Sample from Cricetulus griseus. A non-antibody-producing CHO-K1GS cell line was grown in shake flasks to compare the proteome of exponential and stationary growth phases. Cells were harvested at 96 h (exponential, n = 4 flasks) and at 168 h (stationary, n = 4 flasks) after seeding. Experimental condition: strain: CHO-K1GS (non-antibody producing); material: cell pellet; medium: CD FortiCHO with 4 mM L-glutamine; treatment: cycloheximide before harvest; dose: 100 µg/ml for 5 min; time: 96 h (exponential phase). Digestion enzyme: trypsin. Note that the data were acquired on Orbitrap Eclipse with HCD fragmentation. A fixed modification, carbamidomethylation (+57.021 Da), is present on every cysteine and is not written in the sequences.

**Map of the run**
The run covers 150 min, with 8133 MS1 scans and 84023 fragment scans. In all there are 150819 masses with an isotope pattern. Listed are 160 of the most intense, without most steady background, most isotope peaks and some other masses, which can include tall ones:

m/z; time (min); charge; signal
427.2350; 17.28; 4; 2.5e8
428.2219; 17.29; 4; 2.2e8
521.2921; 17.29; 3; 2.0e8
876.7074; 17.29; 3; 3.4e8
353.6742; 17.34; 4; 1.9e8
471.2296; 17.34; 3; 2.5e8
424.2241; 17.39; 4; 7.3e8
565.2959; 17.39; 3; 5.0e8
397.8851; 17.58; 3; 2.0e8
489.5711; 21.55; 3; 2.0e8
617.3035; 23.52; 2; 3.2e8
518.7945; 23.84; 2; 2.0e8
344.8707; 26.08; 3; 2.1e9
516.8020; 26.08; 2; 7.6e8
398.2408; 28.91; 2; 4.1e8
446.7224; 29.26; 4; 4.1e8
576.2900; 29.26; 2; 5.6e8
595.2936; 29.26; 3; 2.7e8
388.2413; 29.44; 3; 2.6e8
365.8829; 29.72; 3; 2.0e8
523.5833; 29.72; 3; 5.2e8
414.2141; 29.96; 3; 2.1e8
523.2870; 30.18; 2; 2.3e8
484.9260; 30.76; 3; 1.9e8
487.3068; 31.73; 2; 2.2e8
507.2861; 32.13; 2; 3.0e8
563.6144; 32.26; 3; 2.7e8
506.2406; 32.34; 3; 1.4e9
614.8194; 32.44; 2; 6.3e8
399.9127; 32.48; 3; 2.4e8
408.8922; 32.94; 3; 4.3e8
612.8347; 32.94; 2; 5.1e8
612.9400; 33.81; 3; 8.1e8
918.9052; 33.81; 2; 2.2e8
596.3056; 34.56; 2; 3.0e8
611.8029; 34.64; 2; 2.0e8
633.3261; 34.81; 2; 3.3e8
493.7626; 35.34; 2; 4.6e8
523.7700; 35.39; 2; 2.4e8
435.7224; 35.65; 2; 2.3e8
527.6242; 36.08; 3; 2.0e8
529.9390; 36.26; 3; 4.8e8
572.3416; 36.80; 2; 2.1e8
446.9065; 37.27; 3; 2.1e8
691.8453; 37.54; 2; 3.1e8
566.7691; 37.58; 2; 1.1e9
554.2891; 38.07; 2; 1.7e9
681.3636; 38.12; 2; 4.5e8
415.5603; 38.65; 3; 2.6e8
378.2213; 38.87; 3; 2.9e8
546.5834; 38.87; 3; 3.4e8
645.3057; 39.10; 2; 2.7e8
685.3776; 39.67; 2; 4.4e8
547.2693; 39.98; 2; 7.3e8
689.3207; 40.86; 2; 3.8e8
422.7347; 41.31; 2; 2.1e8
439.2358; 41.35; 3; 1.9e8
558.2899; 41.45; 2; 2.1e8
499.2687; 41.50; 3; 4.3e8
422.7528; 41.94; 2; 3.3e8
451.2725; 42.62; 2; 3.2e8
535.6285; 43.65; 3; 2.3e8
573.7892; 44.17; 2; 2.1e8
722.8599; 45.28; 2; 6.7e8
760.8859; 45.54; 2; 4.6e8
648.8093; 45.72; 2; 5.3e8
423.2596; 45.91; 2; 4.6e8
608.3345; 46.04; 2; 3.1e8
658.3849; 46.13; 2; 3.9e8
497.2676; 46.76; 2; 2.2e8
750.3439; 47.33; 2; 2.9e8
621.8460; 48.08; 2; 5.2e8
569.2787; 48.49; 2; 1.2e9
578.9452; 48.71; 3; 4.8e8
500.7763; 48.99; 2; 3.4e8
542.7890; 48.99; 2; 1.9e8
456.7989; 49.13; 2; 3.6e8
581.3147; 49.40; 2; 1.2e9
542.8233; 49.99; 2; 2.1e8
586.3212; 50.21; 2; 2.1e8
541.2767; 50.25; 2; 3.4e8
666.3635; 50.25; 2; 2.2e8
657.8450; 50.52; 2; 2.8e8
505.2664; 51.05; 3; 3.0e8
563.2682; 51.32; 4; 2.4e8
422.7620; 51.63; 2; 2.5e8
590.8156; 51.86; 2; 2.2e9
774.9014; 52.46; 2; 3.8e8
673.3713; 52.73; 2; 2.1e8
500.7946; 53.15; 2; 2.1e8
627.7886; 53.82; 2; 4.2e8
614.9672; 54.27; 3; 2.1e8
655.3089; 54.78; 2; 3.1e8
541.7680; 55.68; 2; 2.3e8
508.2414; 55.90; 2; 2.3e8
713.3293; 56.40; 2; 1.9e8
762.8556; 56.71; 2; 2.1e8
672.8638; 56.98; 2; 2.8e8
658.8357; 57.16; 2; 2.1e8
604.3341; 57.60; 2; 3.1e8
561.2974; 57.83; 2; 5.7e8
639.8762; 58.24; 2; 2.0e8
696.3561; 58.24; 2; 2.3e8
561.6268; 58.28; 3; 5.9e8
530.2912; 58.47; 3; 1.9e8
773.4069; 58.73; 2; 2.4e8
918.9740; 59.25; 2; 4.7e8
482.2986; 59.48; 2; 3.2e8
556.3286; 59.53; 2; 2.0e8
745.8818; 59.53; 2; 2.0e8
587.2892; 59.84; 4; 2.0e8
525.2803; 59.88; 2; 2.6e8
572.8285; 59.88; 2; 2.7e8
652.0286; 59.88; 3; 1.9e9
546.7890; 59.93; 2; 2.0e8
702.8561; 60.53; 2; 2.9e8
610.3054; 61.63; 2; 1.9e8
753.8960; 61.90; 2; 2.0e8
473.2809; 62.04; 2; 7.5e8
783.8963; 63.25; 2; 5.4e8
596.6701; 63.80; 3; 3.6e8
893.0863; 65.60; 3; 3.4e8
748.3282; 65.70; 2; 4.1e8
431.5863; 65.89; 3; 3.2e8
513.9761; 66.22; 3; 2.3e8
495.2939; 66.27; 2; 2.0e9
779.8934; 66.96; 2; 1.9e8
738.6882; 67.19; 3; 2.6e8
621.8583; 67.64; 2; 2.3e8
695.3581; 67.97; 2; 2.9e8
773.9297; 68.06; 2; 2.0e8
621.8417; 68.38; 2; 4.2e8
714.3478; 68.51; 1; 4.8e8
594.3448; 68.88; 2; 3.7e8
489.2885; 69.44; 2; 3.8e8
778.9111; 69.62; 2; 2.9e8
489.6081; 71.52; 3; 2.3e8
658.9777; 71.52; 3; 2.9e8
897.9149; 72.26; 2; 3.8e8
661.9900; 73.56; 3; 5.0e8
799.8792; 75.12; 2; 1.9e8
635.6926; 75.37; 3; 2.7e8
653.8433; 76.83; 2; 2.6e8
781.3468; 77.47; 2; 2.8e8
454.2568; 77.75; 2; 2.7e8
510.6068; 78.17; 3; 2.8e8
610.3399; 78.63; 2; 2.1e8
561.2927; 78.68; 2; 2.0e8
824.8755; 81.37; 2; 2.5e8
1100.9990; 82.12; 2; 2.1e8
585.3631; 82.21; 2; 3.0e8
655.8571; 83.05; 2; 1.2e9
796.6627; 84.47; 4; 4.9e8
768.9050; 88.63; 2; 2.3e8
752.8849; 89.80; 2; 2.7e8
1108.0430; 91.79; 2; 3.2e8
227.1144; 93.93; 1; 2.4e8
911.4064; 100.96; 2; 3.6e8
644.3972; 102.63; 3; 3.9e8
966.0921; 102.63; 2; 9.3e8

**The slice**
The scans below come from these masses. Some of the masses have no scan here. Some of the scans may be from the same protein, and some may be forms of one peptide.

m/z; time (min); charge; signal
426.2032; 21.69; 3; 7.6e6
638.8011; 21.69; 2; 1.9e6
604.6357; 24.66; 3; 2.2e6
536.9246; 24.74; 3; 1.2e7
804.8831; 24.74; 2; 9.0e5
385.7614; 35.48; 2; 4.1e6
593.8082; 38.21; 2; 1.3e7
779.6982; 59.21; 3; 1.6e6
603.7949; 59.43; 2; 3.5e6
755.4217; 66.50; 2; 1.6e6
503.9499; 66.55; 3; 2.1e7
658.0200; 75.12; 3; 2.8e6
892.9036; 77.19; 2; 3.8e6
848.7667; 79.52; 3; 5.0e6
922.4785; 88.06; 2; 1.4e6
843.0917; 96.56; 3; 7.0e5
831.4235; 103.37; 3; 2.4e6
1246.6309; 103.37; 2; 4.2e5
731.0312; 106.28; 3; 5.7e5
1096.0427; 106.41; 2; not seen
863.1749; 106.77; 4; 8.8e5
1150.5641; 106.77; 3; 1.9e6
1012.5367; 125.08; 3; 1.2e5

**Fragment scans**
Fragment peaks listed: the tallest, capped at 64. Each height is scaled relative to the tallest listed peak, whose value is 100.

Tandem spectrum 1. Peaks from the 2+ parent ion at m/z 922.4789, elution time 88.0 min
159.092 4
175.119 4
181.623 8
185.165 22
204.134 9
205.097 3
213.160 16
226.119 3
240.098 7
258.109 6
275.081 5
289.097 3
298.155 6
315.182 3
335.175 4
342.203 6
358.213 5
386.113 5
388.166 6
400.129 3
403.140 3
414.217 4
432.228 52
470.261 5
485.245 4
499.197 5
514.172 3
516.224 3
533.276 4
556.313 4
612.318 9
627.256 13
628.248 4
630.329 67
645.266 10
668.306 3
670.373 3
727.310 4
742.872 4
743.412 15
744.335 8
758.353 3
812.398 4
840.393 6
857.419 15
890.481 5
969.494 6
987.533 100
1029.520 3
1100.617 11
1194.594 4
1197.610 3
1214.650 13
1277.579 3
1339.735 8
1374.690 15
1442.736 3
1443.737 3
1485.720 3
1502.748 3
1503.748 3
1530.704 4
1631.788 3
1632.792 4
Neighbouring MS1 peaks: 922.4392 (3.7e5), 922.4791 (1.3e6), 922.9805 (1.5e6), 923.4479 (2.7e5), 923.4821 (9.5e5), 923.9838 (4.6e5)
Assigned peaks:
- 185.165: a2
- 204.134: y2
- 213.160: b2
- 240.098: int EQ-H2O
- 258.109: int EQ
- 275.081: int CN
- 289.097: int QC
- 335.175: y3
- 342.203: b3
- 358.213: int LPF
- 388.166: int CNL
- 403.140: int QCN
- 414.217: y4-H2O
- 432.228: y4
- 470.261: b4
- 516.224: int QCNL
- 533.276: y5
- 556.313: int PFLPT
- 612.318: y6-H2O
- 630.329: y6
- 727.310: b6-NH3
- 742.872: y13-H2O^2
- 743.412: y7
- 744.335: b6
- 840.393: b7-NH3
- 857.419: b7
- 890.481: y8
- 987.533: y9
- 1100.617: y10
- 1214.650: y11
- 1374.690: y12
- 1485.720: y13-NH3
- 1502.748: y13
- 1503.748: y13+i
- 1631.788: y14
- 1632.792: y14+i
Candidate sequences:
* LVEQCNLPFLPTPMGK (prob. 0.99)
Protein: 2-hydroxyacyl-CoA lyase 1 (Hacl1, A0A9J7F2L4)

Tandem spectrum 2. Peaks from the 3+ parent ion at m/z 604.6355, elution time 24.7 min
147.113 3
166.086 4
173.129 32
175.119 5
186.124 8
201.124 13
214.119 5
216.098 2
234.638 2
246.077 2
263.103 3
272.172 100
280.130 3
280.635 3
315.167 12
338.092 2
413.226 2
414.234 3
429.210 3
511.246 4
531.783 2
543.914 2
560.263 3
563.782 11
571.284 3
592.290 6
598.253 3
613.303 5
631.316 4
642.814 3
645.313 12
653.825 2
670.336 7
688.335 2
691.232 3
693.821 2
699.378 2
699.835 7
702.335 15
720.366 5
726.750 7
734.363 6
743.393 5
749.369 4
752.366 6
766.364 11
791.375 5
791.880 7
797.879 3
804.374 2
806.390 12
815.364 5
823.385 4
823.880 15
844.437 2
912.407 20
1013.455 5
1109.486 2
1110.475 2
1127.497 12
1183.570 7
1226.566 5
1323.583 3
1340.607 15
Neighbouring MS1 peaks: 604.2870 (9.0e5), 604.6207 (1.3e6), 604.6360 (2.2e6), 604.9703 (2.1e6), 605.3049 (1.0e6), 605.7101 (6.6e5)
Assigned peaks:
- 173.129: a2
- 175.119: y1
- 186.124: int VN-CO
- 201.124: b2
- 214.119: int VN
- 216.098: int NT
- 272.172: y2
- 315.167: b3
- 414.234: b4
- 429.210: int NVNT
- 571.284: y5
- 592.290: y11^2
- 642.814: y12^2
- 699.378: y6
- 699.835: y13^2
- 749.369: y14^2
- 797.879: y15-NH3^2
- 806.390: y15^2
- 1183.570: y11
Candidate sequences:
* TVNVNTPGQSDKPSDPR (prob. 0.98)
Protein: Zinc finger CCCH domain-containing protein 4 (Zc3h4, A0A9J7K1P5)

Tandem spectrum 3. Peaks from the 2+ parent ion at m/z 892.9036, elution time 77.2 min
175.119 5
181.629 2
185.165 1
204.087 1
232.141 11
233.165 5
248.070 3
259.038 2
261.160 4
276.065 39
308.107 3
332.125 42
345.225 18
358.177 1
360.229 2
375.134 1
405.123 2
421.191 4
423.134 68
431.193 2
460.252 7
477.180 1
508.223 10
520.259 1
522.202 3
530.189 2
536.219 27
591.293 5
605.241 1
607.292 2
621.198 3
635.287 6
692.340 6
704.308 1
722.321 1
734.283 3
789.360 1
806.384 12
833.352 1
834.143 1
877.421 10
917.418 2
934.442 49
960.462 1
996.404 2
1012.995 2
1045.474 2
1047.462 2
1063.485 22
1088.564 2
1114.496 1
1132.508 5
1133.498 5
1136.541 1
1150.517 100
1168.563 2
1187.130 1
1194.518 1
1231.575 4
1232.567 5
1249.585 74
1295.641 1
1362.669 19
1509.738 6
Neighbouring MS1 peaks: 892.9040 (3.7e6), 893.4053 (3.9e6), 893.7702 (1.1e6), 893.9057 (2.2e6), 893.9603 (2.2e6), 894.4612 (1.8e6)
Assigned peaks:
- 175.119: y1
- 232.141: y2
- 233.165: int FI-CO
- 248.070: a2
- 261.160: int FI
- 276.065: b2
- 308.107: int CF
- 345.225: y3
- 360.229: int FIV
- 405.123: b3-H2O
- 421.191: int CFI
- 423.134: b3
- 460.252: y4
- 508.223: a4
- 520.259: int CFIV
- 536.219: b4
- 591.293: y5
- 607.292: a5
- 635.287: b5
- 692.340: y6
- 704.308: b6-H2O
- 722.321: b6
- 789.360: y7-NH3
- 806.384: y7
- 833.352: b7-H2O
- 877.421: y8
- 917.418: y9-NH3
- 934.442: y9
- 1045.474: y10-H2O
- 1063.485: y10
- 1132.508: y11-H2O
- 1133.498: y11-NH3
- 1150.517: y11
- 1194.518: b11
- 1231.575: y12-H2O
- 1232.567: y12-NH3
- 1249.585: y12
- 1362.669: y13
- 1509.738: y14
Candidate sequences:
* DCFIVSEGANTMDIGR (prob. 0.99)
Protein: 2-hydroxyacyl-CoA lyase 1 (Hacl1, A0A9J7F2L4)

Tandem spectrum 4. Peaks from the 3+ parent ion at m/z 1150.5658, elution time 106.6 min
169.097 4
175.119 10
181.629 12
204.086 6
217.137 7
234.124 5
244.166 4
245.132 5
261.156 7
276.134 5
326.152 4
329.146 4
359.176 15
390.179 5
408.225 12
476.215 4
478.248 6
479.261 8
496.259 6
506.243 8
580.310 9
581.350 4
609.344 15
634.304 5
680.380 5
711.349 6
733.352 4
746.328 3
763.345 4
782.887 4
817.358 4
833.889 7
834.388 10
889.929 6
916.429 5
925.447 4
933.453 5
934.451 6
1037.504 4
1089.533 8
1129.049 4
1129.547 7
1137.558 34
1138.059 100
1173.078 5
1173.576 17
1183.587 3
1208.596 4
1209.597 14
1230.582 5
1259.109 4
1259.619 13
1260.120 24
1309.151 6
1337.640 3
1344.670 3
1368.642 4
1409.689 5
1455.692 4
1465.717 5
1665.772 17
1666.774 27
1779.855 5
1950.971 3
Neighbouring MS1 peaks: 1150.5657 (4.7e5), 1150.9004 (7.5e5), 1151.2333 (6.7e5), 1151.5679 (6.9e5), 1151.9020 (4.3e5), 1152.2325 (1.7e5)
Assigned peaks:
- 217.137: a2
- 245.132: b2
- 261.156: y3
- 276.134: int AFG
- 326.152: int PPM
- 329.146: int QEA
- 359.176: b3
- 390.179: int NFQ
- 408.225: y4
- 476.215: int FQEA
- 478.248: a4
- 479.261: y5
- 496.259: int PPMGL
- 506.243: b4
- 580.310: y6
- 609.344: int PPMGLL
- 634.304: b5
- 711.349: y7
- 763.345: b6
- 817.358: b7-NH3
- 834.388: b7
- 889.929: y16^2
- 916.429: b8-NH3
- 933.453: b8
- 934.451: b8+i
- 1129.049: y21-NH3^2
- 1129.547: y21-NH3^2+i
- 1137.558: y21^2
- 1173.078: y22^2
- 1208.596: y23^2
- 1230.582: y11
- 1259.109: y24^2
- 1665.772: y15
- 1666.774: y15+i
Candidate sequences:
* MLNFQEAVTAAPPMGLLPNSHYEQVMTAFGGK (prob. 0.99)
Protein: 2-hydroxyacyl-CoA lyase 1 (Hacl1, A0A9J7F2L4)

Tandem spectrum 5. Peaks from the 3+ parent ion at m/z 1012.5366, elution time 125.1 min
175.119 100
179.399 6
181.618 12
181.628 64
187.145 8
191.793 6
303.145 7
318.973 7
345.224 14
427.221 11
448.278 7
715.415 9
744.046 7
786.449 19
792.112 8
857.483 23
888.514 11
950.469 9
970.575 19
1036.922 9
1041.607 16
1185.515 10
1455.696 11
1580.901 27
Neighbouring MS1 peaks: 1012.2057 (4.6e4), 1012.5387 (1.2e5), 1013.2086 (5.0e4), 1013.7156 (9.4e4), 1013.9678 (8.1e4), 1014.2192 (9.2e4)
Assigned peaks:
- 175.119: y1
- 345.224: y3
- 427.221: int PVTE
- 715.415: y6
- 786.449: y7
- 857.483: y8
- 970.575: y9
- 1041.607: y10
- 1185.515: b10
- 1580.901: y15
Candidate sequences:
* TQNVEYM[+15.9949]FGVVGIPVTEIALAAQELGIR isolated at M+1 (prob. 0.75)
* TQN[+0.9840]VEYM[+15.9949]FGVVGIPVTEIALAAQELGIR (prob. 0.10)
Protein: 2-hydroxyacyl-CoA lyase 1 (Hacl1, A0A9J7F2L4)

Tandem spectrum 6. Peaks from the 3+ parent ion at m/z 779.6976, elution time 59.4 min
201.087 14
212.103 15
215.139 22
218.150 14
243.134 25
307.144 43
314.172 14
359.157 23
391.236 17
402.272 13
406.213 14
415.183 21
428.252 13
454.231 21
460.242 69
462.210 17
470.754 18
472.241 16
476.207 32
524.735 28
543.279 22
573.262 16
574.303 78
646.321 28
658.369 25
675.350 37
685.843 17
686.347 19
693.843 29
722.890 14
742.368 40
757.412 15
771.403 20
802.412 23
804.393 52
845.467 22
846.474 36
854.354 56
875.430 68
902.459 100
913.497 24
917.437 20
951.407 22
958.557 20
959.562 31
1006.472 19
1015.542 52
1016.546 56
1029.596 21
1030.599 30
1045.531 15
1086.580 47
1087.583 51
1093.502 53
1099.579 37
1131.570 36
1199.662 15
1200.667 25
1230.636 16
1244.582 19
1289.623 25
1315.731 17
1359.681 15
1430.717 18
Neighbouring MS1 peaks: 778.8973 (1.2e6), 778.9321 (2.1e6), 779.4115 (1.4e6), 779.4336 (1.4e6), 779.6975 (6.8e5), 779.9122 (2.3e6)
Assigned peaks:
- 307.144: y2
- 391.236: int PPPV
- 406.213: y3
- 476.207: b7^2
- 524.735: b8^2
- 573.262: b9^2
- 574.303: y5
- 675.350: y6
- 693.843: y13^2
- 742.368: y14^2
- 804.393: y7
- 854.354: b6
- 875.430: y8
- 951.407: b7
- 1006.472: y9
- 1093.502: y10
- 1244.582: b10
- 1289.623: y12
Candidate sequences:
* YKECCLPPPVSMAETPAVCK (prob. 0.99)
Protein: 2-hydroxyacyl-CoA lyase 1 (Hacl1, A0A9J7F2L4)
Further peaks fit a co-eluting peptide: KAEVTLDGVWPTDK (2+), giving b4 428.252, y4 460.242, y5 646.321, b7 757.412, y7 802.412, b9 913.497, y8 917.437, b10 1099.579, y10 1131.570, y11 1230.636, y12 1359.681, y13 1430.717

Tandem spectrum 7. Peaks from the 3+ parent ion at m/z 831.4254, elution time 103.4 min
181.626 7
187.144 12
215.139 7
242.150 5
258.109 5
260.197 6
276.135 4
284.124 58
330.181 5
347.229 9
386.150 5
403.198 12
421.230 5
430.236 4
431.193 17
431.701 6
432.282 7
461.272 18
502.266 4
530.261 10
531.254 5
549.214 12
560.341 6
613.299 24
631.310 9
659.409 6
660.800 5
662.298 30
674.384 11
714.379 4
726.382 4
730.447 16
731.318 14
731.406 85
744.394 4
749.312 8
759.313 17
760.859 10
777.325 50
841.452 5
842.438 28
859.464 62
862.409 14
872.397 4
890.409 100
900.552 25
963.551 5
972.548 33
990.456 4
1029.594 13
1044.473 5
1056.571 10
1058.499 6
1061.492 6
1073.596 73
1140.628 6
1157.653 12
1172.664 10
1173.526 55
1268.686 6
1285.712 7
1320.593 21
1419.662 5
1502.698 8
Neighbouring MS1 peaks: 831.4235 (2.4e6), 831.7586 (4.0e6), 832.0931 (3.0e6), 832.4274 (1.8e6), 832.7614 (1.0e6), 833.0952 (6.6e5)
Assigned peaks:
- 187.144: int TL-CO
- 215.139: int TL
- 242.150: int LQ
- 260.197: y2
- 284.124: int PAD
- 347.229: y3
- 386.150: b4
- 421.230: y8-H2O^2
- 430.236: y8^2
- 431.193: int PADF
- 461.272: y4
- 530.261: int PADFV
- 549.214: b5
- 560.341: y5
- 631.310: int PADFVT
- 662.298: b6
- 674.384: y6
- 714.379: y7-NH3
- 731.406: y7
- 744.394: y14-H2O^2
- 759.313: b7-H2O
- 777.325: b7
- 841.452: y8-H2O
- 842.438: y8-NH3
- 859.464: y8
- 862.409: a8
- 872.397: b8-H2O
- 890.409: b8
- 972.548: y9
- 1056.571: y10-NH3
- 1058.499: b10
- 1073.596: y10
- 1172.664: y11
- 1173.526: b11
- 1320.593: b12
- 1419.662: b13
- 1502.698: b14-H2O
Candidate sequences:
* PGACYIDIPADFVTLQGNVNSIK (prob. 0.99)
Protein: 2-hydroxyacyl-CoA lyase 1 (Hacl1, A0A9J7F2L4)

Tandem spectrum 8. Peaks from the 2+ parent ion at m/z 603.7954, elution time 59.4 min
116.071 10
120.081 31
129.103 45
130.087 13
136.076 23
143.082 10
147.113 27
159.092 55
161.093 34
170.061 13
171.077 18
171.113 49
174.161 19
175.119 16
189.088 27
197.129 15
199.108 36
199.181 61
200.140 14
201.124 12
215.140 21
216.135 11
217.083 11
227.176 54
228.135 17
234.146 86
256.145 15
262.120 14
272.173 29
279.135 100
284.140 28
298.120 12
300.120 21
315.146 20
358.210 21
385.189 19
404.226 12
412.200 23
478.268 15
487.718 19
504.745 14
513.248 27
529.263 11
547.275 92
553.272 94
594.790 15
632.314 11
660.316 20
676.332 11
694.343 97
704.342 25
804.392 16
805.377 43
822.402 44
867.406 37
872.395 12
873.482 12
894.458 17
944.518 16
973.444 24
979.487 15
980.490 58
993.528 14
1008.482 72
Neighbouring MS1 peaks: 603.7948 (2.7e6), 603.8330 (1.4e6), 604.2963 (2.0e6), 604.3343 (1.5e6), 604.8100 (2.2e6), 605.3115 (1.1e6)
Assigned peaks:
- 120.081: imm F
- 129.103: y1-H2O
- 130.087: y1-NH3
- 147.113: y1
- 159.092: imm W
- 171.113: a2
- 189.088: int TD-CO
- 199.108: b2
- 216.135: y2-H2O
- 217.083: int TD
- 234.146: y2
- 256.145: int PW-CO
- 284.140: int PW
- 315.146: int WQ
- 385.189: b3
- 412.200: int PWQ
- 504.745: y8^2
- 513.248: b4
- 529.263: y5-H2O
- 547.275: y5
- 553.272: y9^2
- 594.790: p-H2O^2
- 660.316: b5
- 676.332: y6-H2O
- 694.343: y6
- 804.392: y7-H2O
- 805.377: y7-NH3
- 822.402: y7
- 973.444: b8
- 1008.482: y8
Candidate sequences:
* TPWQFPTDSK (prob. 0.99)
Protein: 2-hydroxyacyl-CoA lyase 1 (Hacl1, A0A9J7F2L4)

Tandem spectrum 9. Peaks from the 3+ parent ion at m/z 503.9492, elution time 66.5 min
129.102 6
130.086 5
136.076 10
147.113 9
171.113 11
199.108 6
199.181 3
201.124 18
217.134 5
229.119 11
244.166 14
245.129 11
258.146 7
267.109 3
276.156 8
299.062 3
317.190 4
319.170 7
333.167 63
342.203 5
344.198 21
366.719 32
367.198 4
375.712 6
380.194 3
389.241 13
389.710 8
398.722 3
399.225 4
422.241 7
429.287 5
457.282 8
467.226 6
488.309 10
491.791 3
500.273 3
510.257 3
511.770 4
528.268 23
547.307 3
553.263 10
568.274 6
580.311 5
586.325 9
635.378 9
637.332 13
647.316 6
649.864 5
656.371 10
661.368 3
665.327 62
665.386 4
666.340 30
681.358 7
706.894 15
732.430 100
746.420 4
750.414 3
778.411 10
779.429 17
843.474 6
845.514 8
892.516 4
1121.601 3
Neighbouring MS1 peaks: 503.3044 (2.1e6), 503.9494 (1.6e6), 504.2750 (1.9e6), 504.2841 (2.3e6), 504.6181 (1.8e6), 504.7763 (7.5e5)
Assigned peaks:
- 129.102: y1-H2O
- 130.086: y1-NH3
- 147.113: y1
- 171.113: a2
- 199.108: b2
- 201.124: int SL
- 217.134: int PF-CO
- 245.129: int PF
- 258.146: a3
- 267.109: int EH
- 276.156: y2
- 333.167: b6^2
- 342.203: int VIE
- 344.198: int PFV
- 366.719: y6^2
- 380.194: int LEH
- 389.241: y3
- 389.710: b7^2
- 399.225: b4
- 457.282: int IPFV
- 467.226: int SLEH
- 488.309: y4
- 491.791: y8^2
- 500.273: a5
- 510.257: b5-H2O
- 511.770: b9^2
- 528.268: b5
- 547.307: y9-H2O^2
- 586.325: int PFVIE
- 635.378: y5
- 637.332: a6
- 647.316: b6-H2O
- 656.371: y11^2
- 665.327: b6
- 706.894: y12^2
- 732.430: y6
- 750.414: a7
- 778.411: b7
- 845.514: y7
- 1121.601: b10
Candidate sequences:
* PTSLEHIPFVIEK (prob. 0.99)
Protein: 2-hydroxyacyl-CoA lyase 1 (Hacl1, A0A9J7F2L4)

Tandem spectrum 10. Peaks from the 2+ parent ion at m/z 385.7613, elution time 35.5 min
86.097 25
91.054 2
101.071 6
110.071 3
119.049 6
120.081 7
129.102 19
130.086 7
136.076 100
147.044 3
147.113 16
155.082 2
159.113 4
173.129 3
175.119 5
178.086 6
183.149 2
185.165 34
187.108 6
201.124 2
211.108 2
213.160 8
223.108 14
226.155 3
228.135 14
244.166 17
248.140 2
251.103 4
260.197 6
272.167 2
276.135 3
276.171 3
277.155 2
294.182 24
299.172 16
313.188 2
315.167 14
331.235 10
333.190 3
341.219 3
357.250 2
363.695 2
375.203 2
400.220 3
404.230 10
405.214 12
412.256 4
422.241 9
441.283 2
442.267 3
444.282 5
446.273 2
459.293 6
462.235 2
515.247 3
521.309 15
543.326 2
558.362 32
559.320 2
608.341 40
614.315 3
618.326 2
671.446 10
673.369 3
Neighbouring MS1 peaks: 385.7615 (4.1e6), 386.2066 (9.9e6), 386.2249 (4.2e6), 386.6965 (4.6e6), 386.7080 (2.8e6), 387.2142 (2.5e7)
Assigned peaks:
- 86.097: imm L/I
- 101.071: imm Q
- 129.102: y1-H2O
- 130.086: y1-NH3
- 147.113: y1
- 185.165: a2
- 213.160: b2
- 260.197: y2
- 299.172: int VQA
- 313.188: int QAL
- 331.235: y3
- 341.219: int IVQ
- 412.256: int IVQA
- 441.283: y4-H2O
- 442.267: y4-NH3
- 459.293: y4
- 558.362: y5
- 671.446: y6
Candidate sequences:
* VIVQALK (prob. 0.85)
* VLVQAIK (prob. 0.15)
Protein: 2-hydroxyacyl-CoA lyase 1 (Hacl1, A0A9J7F2L4)

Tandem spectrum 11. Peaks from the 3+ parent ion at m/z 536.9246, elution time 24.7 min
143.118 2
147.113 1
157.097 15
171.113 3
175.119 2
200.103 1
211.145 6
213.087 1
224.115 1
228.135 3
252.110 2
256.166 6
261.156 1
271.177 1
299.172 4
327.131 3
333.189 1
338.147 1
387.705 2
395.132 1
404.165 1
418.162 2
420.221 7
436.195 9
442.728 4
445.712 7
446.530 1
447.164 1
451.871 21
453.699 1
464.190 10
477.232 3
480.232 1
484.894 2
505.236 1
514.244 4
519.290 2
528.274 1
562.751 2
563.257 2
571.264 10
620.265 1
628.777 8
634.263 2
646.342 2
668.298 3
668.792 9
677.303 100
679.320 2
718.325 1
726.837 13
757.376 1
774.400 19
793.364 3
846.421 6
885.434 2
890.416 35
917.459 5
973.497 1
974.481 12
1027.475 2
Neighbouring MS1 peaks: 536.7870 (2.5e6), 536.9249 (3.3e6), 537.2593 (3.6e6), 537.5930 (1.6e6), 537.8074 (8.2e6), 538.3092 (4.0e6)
Assigned peaks:
- 157.097: b2
- 175.119: y1
- 213.087: int PD
- 224.115: int NH-CO
- 252.110: int NH
- 256.166: b3
- 327.131: int PDN
- 333.189: y3
- 420.221: y4
- 445.712: y8^2
- 451.871: y12^3
- 464.190: int PDNH
- 484.894: y13^3
- 505.236: y9-H2O^2
- 514.244: y9^2
- 519.290: y5
- 562.751: y10-NH3^2
- 563.257: y10-NH3^2+i
- 571.264: y10^2
- 620.265: y11-NH3^2
- 628.777: y11^2
- 668.298: y12-H2O^2
- 668.792: y12-NH3^2
- 677.303: y12^2
- 679.320: y6
- 718.325: y13-NH3^2
- 726.837: y13^2
- 793.364: y7
- 890.416: y8
- 1027.475: y9
Candidate sequences:
* GVVPDNHPNCVSSAR (prob. 0.99)
Protein: 2-hydroxyacyl-CoA lyase 1 (Hacl1, A0A9J7F2L4)
Further peaks fit a co-eluting peptide: VAQPSITDNK (2+), giving y1 147.113, b2 171.113, y2 261.156, b3 299.172, y4 477.232, y7 774.400, y9 973.497

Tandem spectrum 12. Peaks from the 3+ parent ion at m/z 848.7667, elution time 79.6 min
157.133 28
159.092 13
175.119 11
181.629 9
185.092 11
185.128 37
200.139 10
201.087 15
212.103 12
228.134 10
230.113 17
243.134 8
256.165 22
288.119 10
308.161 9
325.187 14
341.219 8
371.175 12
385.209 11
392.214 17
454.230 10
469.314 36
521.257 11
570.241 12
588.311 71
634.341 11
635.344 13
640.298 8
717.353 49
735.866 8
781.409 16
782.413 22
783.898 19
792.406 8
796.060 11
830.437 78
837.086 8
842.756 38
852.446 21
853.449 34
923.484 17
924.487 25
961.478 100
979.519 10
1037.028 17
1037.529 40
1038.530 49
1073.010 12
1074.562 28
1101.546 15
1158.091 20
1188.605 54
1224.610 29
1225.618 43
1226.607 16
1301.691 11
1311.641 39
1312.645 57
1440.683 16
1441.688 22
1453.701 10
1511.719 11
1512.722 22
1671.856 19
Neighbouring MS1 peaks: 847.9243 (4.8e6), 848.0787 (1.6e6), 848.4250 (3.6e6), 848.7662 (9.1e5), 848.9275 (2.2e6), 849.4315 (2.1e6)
Assigned peaks:
- 175.119: y1
- 200.139: int IN-CO
- 212.103: b2-H2O
- 228.134: int IN
- 230.113: b2
- 243.134: int LE
- 325.187: b3-H2O
- 341.219: int LIN
- 371.175: int PCL
- 454.230: b4-H2O
- 570.241: b5-NH3
- 588.311: y5
- 640.298: b6-H2O
- 717.353: y6
- 735.866: b13^2
- 783.898: b14-NH3^2
- 792.406: b14^2
- 830.437: y7
- 842.756: p-H2O^3
- 961.478: y8
- 979.519: y17^2
- 1037.028: y18^2
- 1074.562: y9
- 1101.546: y19^2
- 1158.091: y20^2
- 1188.605: y10
- 1301.691: y11
- 1453.701: b13-NH3
- 1671.856: y14
Candidate sequences:
* QTLEDASKPCLINIMIEPQSTR (prob. 0.99)
Protein: 2-hydroxyacyl-CoA lyase 1 (Hacl1, A0A9J7F2L4)
Further peaks fit a co-eluting peptide: ALAESWNAAFLESSAK (2+), giving b2 185.128, b3 256.165, b4 385.209, y4 392.214, y5 521.257, y6 634.341, y7 781.409, y8 852.446, y9 923.484, y10 1037.529

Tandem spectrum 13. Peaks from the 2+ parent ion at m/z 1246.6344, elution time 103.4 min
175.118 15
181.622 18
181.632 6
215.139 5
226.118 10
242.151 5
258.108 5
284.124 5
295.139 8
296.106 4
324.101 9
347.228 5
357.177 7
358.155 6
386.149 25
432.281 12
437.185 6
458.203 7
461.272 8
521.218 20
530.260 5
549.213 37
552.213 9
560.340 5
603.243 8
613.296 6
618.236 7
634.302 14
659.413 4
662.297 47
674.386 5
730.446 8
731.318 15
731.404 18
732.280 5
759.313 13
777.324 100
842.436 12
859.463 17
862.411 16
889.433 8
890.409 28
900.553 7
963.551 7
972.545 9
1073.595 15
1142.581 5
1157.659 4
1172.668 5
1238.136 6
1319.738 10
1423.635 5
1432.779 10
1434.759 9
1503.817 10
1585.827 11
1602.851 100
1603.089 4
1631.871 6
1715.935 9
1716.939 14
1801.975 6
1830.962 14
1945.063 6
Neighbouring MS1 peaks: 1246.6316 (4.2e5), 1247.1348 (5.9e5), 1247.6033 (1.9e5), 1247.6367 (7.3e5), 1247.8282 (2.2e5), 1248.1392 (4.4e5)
The same neutral mass as scan 7, in a different charge state and at about the same time. Recurring here: that scan's y4, y5, y6, y7, y8, y9, y10 and y11.
Assigned peaks:
- 215.139: int TL
- 226.118: b3
- 242.151: int LQ
- 284.124: int PAD
- 296.106: int CY-CO
- 324.101: int CY
- 347.228: y3
- 358.155: a4
- 386.149: b4
- 437.185: int CYI
- 461.272: y4
- 521.218: a5
- 530.260: int PADFV
- 549.213: b5
- 552.213: int CYID
- 560.340: y5
- 634.302: a6
- 662.297: b6
- 674.386: y6
- 731.404: y7
- 759.313: b7-H2O
- 777.324: b7
- 842.436: y8-NH3
- 859.463: y8
- 862.411: a8
- 890.409: b8
- 972.545: y9
- 1073.595: y10
- 1172.668: y11
- 1319.738: y12
- 1434.759: y13
- 1585.827: y15-NH3
- 1602.851: y15
- 1715.935: y16
- 1716.939: y16+i
- 1830.962: y17
Candidate sequences:
* PGACYIDIPADFVTLQGNVNSIK (prob. 0.99)
Protein: 2-hydroxyacyl-CoA lyase 1 (Hacl1, A0A9J7F2L4)

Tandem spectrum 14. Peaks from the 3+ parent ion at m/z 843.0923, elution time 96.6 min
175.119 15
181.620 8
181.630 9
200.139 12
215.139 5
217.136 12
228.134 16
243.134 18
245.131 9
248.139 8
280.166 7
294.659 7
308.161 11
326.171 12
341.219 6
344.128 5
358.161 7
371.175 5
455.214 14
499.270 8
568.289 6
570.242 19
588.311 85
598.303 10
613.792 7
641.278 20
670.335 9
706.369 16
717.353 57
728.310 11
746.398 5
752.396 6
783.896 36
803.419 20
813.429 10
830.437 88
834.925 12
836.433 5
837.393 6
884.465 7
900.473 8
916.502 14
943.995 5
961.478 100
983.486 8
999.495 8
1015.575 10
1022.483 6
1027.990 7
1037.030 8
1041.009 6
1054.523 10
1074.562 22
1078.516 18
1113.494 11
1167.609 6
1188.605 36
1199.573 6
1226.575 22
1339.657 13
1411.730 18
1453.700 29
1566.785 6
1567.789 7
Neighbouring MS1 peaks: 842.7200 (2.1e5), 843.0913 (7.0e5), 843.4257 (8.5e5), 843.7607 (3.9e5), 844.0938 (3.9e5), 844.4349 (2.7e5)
Relative to scan 12, this peptide measures about 17.02 Da lighter. The peaks in common include scan 12's y1, y5, y6, y7, y8, y9, y10 and y18^2. Shifted by that mass, divided by the ion's charge: that scan's b14^2 to 783.896.
Assigned peaks:
- 175.119: y1
- 200.139: int IN-CO
- 215.139: int TL
- 217.136: int IM-CO
- 228.134: int IN
- 243.134: int LE
- 245.131: int IM
- 294.659: y5^2
- 308.161: b3-H2O
- 326.171: b3
- 341.219: int LIN
- 358.161: int LED
- 371.175: int PCL
- 455.214: b4
- 499.270: int KPCL
- 570.242: b5
- 588.311: y5
- 598.303: int PCLIN
- 613.792: b11^2
- 641.278: b6
- 670.335: b12^2
- 717.353: y6
- 728.310: b7
- 783.896: b14^2
- 830.437: y7
- 836.433: y14^2
- 900.473: y15^2
- 943.995: y16^2
- 961.478: y8
- 1037.030: y18^2
- 1074.562: y9
- 1113.494: b10
- 1188.605: y10
- 1226.575: b11
- 1339.657: b12
- 1453.700: b13
- 1566.785: b14
- 1567.789: b14+i
Candidate sequences:
* [-17.0265]-QTLEDASKPCLINIMIEPQSTR (prob. 0.99)
Protein: 2-hydroxyacyl-CoA lyase 1 (Hacl1, A0A9J7F2L4)
Further peaks fit a co-eluting peptide: QFPFLASNYEVIMK (2+), giving y8 983.486, y9 1054.523, y10 1167.609, y12 1411.730

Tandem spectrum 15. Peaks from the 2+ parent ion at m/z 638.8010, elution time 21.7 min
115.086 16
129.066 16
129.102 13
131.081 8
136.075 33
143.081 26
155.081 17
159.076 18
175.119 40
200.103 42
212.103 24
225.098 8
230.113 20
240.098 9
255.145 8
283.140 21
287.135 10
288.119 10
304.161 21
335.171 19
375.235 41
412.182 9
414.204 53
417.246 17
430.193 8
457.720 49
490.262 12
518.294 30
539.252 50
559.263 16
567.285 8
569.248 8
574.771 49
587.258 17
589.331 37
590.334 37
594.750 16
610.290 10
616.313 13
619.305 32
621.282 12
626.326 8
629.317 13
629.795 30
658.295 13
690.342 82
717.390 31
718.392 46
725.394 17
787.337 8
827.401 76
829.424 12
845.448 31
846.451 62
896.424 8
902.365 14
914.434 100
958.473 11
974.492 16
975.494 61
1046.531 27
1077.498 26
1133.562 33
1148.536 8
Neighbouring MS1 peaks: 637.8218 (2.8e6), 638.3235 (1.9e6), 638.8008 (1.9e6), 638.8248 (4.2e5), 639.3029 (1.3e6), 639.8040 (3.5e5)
Assigned peaks:
- 129.066: b2
- 136.075: imm Y
- 175.119: y1
- 200.103: b3
- 225.098: int SH
- 375.235: y3
- 414.204: y7^2
- 457.720: y8^2
- 490.262: y4
- 539.252: y9^2
- 559.263: a6
- 569.248: b6-H2O
- 574.771: y10^2
- 587.258: b6
- 610.290: y11^2
- 619.305: y5
- 629.795: p-H2O^2
- 658.295: b7
- 690.342: y6
- 787.337: b8
- 827.401: y7
- 896.424: y8-H2O
- 902.365: b9
- 914.434: y8
- 1077.498: y9
- 1148.536: y10
Candidate sequences:
* GAAYSHAEDSIR (prob. 0.99)
Protein: 2-hydroxyacyl-CoA lyase 1 (Hacl1, A0A9J7F2L4)
Further peaks fit a co-eluting peptide: AASAEQQATIER (2+), giving b2 143.081, b3 230.113, y2 304.161, y3 417.246, b5 430.193, y4 518.294, y5 589.331, y6 717.390, y7 845.448, y8 974.492

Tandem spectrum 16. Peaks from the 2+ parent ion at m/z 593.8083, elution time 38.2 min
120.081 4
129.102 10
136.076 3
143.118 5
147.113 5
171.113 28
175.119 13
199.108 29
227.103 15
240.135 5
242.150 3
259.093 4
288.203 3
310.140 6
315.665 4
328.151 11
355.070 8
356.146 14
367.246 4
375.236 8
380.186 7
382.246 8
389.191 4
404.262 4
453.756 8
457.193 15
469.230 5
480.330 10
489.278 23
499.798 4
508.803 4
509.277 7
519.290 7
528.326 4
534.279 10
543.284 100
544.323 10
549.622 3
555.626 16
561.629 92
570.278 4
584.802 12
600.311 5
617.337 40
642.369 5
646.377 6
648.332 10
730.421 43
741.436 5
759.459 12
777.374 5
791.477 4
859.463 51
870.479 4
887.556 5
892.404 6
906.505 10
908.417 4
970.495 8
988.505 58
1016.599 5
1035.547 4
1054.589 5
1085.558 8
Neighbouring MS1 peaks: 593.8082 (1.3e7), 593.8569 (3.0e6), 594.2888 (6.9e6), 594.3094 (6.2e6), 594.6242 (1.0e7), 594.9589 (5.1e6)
Assigned peaks:
- 171.113: a2
- 175.119: y1
- 199.108: b2
- 227.103: int PE
- 242.150: int LQ
- 259.093: int EE
- 288.203: y2
- 310.140: b3-H2O
- 328.151: b3
- 356.146: int PEE
- 375.236: y3
- 457.193: b4
- 469.230: int PEEL
- 489.278: y4
- 534.279: y9-H2O^2
- 543.284: y9^2
- 570.278: b5
- 584.802: p-H2O^2
- 600.311: y5-NH3
- 617.337: y5
- 730.421: y6
- 859.463: y7
- 970.495: y8-H2O
- 988.505: y8
- 1085.558: y9
Candidate sequences:
* TPEELQNSLR (prob. 0.99)
Protein: 2-hydroxyacyl-CoA lyase 1 (Hacl1, A0A9J7F2L4)
Further peaks fit a co-eluting peptide: VAEKLEALSVK (2+), giving y1 147.113, y6 646.377, y7 759.459, y8 887.556, y9 1016.599

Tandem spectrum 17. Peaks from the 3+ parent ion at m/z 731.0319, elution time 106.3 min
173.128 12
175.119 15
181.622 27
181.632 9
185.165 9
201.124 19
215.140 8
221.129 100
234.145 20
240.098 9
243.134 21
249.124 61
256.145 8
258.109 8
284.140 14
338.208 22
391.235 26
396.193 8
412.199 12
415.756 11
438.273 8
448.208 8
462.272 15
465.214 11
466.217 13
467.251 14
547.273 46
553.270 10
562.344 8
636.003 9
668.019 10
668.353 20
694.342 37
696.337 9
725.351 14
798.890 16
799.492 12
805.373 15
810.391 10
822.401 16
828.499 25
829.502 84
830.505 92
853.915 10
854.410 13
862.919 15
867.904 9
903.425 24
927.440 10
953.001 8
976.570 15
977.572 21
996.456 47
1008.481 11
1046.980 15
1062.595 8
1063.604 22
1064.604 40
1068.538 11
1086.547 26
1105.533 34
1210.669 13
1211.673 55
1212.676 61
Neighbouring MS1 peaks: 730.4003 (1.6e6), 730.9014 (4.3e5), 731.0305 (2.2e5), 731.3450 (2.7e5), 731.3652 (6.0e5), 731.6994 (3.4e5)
Against scan 8, this peptide measures about 984.50 Da heavier. The peaks in common include scan 8's y2, y5, y6, y7, y8 and y9^2.
Assigned peaks:
- 234.145: y2
- 338.208: b3
- 412.199: int PWQ
- 467.251: b4
- 547.273: y5
- 553.270: y9^2
- 694.342: y6
- 725.351: y12^2
- 798.890: y13^2
- 805.373: y7-NH3
- 822.401: y7
- 853.915: y14-H2O^2
- 854.410: y14-NH3^2
- 862.919: y14^2
- 927.440: y15^2
- 1008.481: y8
- 1068.538: b9-H2O
- 1086.547: b9
- 1105.533: y9
Candidate sequences:
* [-17.0265]-QLLEQFDKTPWQFPTDSK (prob. 0.99)
Protein: 2-hydroxyacyl-CoA lyase 1 (Hacl1, A0A9J7F2L4)

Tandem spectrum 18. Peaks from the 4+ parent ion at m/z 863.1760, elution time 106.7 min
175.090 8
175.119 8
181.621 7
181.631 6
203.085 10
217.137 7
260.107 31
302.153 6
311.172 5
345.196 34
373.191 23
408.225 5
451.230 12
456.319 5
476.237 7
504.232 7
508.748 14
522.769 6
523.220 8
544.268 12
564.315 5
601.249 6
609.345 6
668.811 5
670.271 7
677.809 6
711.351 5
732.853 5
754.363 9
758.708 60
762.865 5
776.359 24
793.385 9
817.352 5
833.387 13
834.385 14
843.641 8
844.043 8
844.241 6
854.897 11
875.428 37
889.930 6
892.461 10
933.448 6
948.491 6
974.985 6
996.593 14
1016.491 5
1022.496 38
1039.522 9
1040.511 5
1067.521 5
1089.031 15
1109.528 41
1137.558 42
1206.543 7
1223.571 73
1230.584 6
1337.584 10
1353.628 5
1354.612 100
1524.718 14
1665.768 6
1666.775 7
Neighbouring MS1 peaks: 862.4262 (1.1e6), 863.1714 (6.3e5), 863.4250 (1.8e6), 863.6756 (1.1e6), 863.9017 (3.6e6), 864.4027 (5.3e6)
The same neutral mass as scan 4, in a different charge state and at about the same time. Recurring here: scan 4's b7, b8, y4, y7, y11, y15, y16^2 and y21^2.
Assigned peaks:
- 217.137: a2
- 302.153: int MGL
- 408.225: y4
- 609.345: int PPMGLL
- 711.351: y7
- 758.708: y21^3
- 793.385: y8-NH3
- 817.352: b7-NH3
- 833.387: y15^2
- 834.385: b7
- 889.930: y16^2
- 933.448: b8
- 974.985: y18^2
- 1016.491: b9-H2O
- 1040.511: y19^2
- 1067.521: y10
- 1089.031: y20^2
- 1137.558: y21^2
- 1230.584: y11
- 1665.768: y15
- 1666.775: y15+i
Candidate sequences:
* MLNFQEAVTAAPPMGLLPNSHYEQVMTAFGGK (prob. 0.90)
Protein: 2-hydroxyacyl-CoA lyase 1 (Hacl1, A0A9J7F2L4)

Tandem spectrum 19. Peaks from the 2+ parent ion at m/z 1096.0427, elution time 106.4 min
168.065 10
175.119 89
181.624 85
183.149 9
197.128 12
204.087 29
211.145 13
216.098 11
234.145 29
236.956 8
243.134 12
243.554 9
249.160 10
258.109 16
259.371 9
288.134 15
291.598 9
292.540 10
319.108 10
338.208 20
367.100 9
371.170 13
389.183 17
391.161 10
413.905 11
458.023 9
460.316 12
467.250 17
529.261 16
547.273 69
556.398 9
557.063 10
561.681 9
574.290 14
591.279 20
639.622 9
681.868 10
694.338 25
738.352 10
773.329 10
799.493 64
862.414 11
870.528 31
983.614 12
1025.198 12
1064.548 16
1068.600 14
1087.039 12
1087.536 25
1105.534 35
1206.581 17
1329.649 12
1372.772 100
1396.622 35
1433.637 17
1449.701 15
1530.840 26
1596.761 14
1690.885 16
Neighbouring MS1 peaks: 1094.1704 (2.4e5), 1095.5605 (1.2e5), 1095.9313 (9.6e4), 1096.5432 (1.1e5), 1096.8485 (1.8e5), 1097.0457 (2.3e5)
The same neutral mass as scan 17, in a different charge state and at about the same time. Recurring here: scan 17's b3, b4, y2, y5, y6 and y9.
Assigned peaks:
- 197.128: a2
- 234.145: y2
- 338.208: b3
- 391.161: int QFD
- 467.250: b4
- 529.261: y5-H2O
- 547.273: y5
- 694.338: y6
- 1087.039: p-H2O^2
- 1087.536: p-NH3^2
- 1105.534: y9
- 1206.581: y10
- 1449.701: y12
- 1596.761: y13
Candidate sequences:
* [-17.0265]-QLLEQFDKTPWQFPTDSK (prob. 0.99)
Protein: 2-hydroxyacyl-CoA lyase 1 (Hacl1, A0A9J7F2L4)

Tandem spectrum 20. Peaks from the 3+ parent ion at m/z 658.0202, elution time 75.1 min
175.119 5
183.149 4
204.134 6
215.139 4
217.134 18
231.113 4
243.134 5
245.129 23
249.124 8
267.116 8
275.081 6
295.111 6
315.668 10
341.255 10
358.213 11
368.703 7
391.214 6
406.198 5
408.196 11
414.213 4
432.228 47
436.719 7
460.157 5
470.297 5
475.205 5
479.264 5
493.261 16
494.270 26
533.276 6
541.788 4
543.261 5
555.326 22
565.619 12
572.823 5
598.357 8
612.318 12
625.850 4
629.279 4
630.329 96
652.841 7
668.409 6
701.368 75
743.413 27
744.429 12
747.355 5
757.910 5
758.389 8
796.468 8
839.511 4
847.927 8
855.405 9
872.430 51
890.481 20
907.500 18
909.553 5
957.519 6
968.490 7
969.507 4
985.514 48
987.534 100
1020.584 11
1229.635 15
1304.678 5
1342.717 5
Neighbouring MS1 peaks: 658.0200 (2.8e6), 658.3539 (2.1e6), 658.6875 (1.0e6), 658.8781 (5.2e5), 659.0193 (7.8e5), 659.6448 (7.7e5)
Compared with scan 1, this peptide measures about 128.10 Da heavier. Shared peaks include that scan's y2, y4, y5, y6, y7, y8 and y9. Moved by the same mass: that scan's b2 to 341.255 (b3 here), b3 to 470.297 (b4 here), b4 to 598.357 (b5 here), b6 to 872.430 (b7 here), b7 to 985.514 (b8 here).
Assigned peaks:
- 204.134: y2
- 217.134: int PF-CO
- 245.129: int PF
- 275.081: int CN
- 315.668: y6^2
- 341.255: b3
- 358.213: int LPF
- 432.228: y4
- 436.719: b7^2
- 470.297: b4
- 493.261: b8^2
- 494.270: y9^2
- 533.276: y5
- 541.788: b9^2
- 598.357: b5
- 612.318: y6-H2O
- 630.329: y6
- 743.413: y7
- 758.389: b6
- 855.405: b7-NH3
- 872.430: b7
- 890.481: y8
- 957.519: a8
- 968.490: b8-NH3
- 985.514: b8
- 987.534: y9
- 1229.635: b10
- 1342.717: b11
Candidate sequences:
* KLVEQCNLPFLPTPMGK (prob. 0.99)
Protein: 2-hydroxyacyl-CoA lyase 1 (Hacl1, A0A9J7F2L4)

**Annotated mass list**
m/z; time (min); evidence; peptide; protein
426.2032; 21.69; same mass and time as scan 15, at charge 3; GAAYSHAEDSIR; Hacl1
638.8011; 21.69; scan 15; GAAYSHAEDSIR; Hacl1
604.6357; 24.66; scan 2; TVNVNTPGQSDKPSDPR; Zc3h4
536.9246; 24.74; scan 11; GVVPDNHPNCVSSAR; Hacl1
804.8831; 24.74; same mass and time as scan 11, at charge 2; GVVPDNHPNCVSSAR; Hacl1
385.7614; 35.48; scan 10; VIVQALK; Hacl1
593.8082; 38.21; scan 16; TPEELQNSLR; Hacl1
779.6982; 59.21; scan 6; YKECCLPPPVSMAETPAVCK; Hacl1
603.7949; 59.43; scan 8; TPWQFPTDSK; Hacl1
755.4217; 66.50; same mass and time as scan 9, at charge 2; PTSLEHIPFVIEK; Hacl1
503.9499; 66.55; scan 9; PTSLEHIPFVIEK; Hacl1
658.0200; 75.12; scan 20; KLVEQCNLPFLPTPMGK; Hacl1
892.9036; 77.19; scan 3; DCFIVSEGANTMDIGR; Hacl1
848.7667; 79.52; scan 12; QTLEDASKPCLINIMIEPQSTR; Hacl1
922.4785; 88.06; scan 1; LVEQCNLPFLPTPMGK; Hacl1
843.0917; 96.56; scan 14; [-17.0265]-QTLEDASKPCLINIMIEPQSTR; Hacl1
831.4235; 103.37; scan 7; PGACYIDIPADFVTLQGNVNSIK; Hacl1
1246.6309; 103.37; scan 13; PGACYIDIPADFVTLQGNVNSIK; Hacl1
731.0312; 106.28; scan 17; [-17.0265]-QLLEQFDKTPWQFPTDSK; Hacl1
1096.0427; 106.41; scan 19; [-17.0265]-QLLEQFDKTPWQFPTDSK; Hacl1
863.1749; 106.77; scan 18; MLNFQEAVTAAPPMGLLPNSHYEQVMTAFGGK; Hacl1
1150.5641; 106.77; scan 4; MLNFQEAVTAAPPMGLLPNSHYEQVMTAFGGK; Hacl1
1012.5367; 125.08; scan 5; TQNVEYM[+15.9949]FGVVGIPVTEIALAAQELGIR isolated at M+1 (uncertain); Hacl1

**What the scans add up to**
- Scans 1, 3, 4, 5, 6, 7, 8, 9, 10, 11, 12, 13, 14, 15, 16, 17, 18, 19 and 20: 15 peptides of 2-hydroxyacyl-CoA lyase 1 (Hacl1, A0A9J7F2L4). These scans cover residues 16-50, 138-150, 160-202, 220-263, 328-345, 388-403, 494-525 and 531-562 of its 606 residues.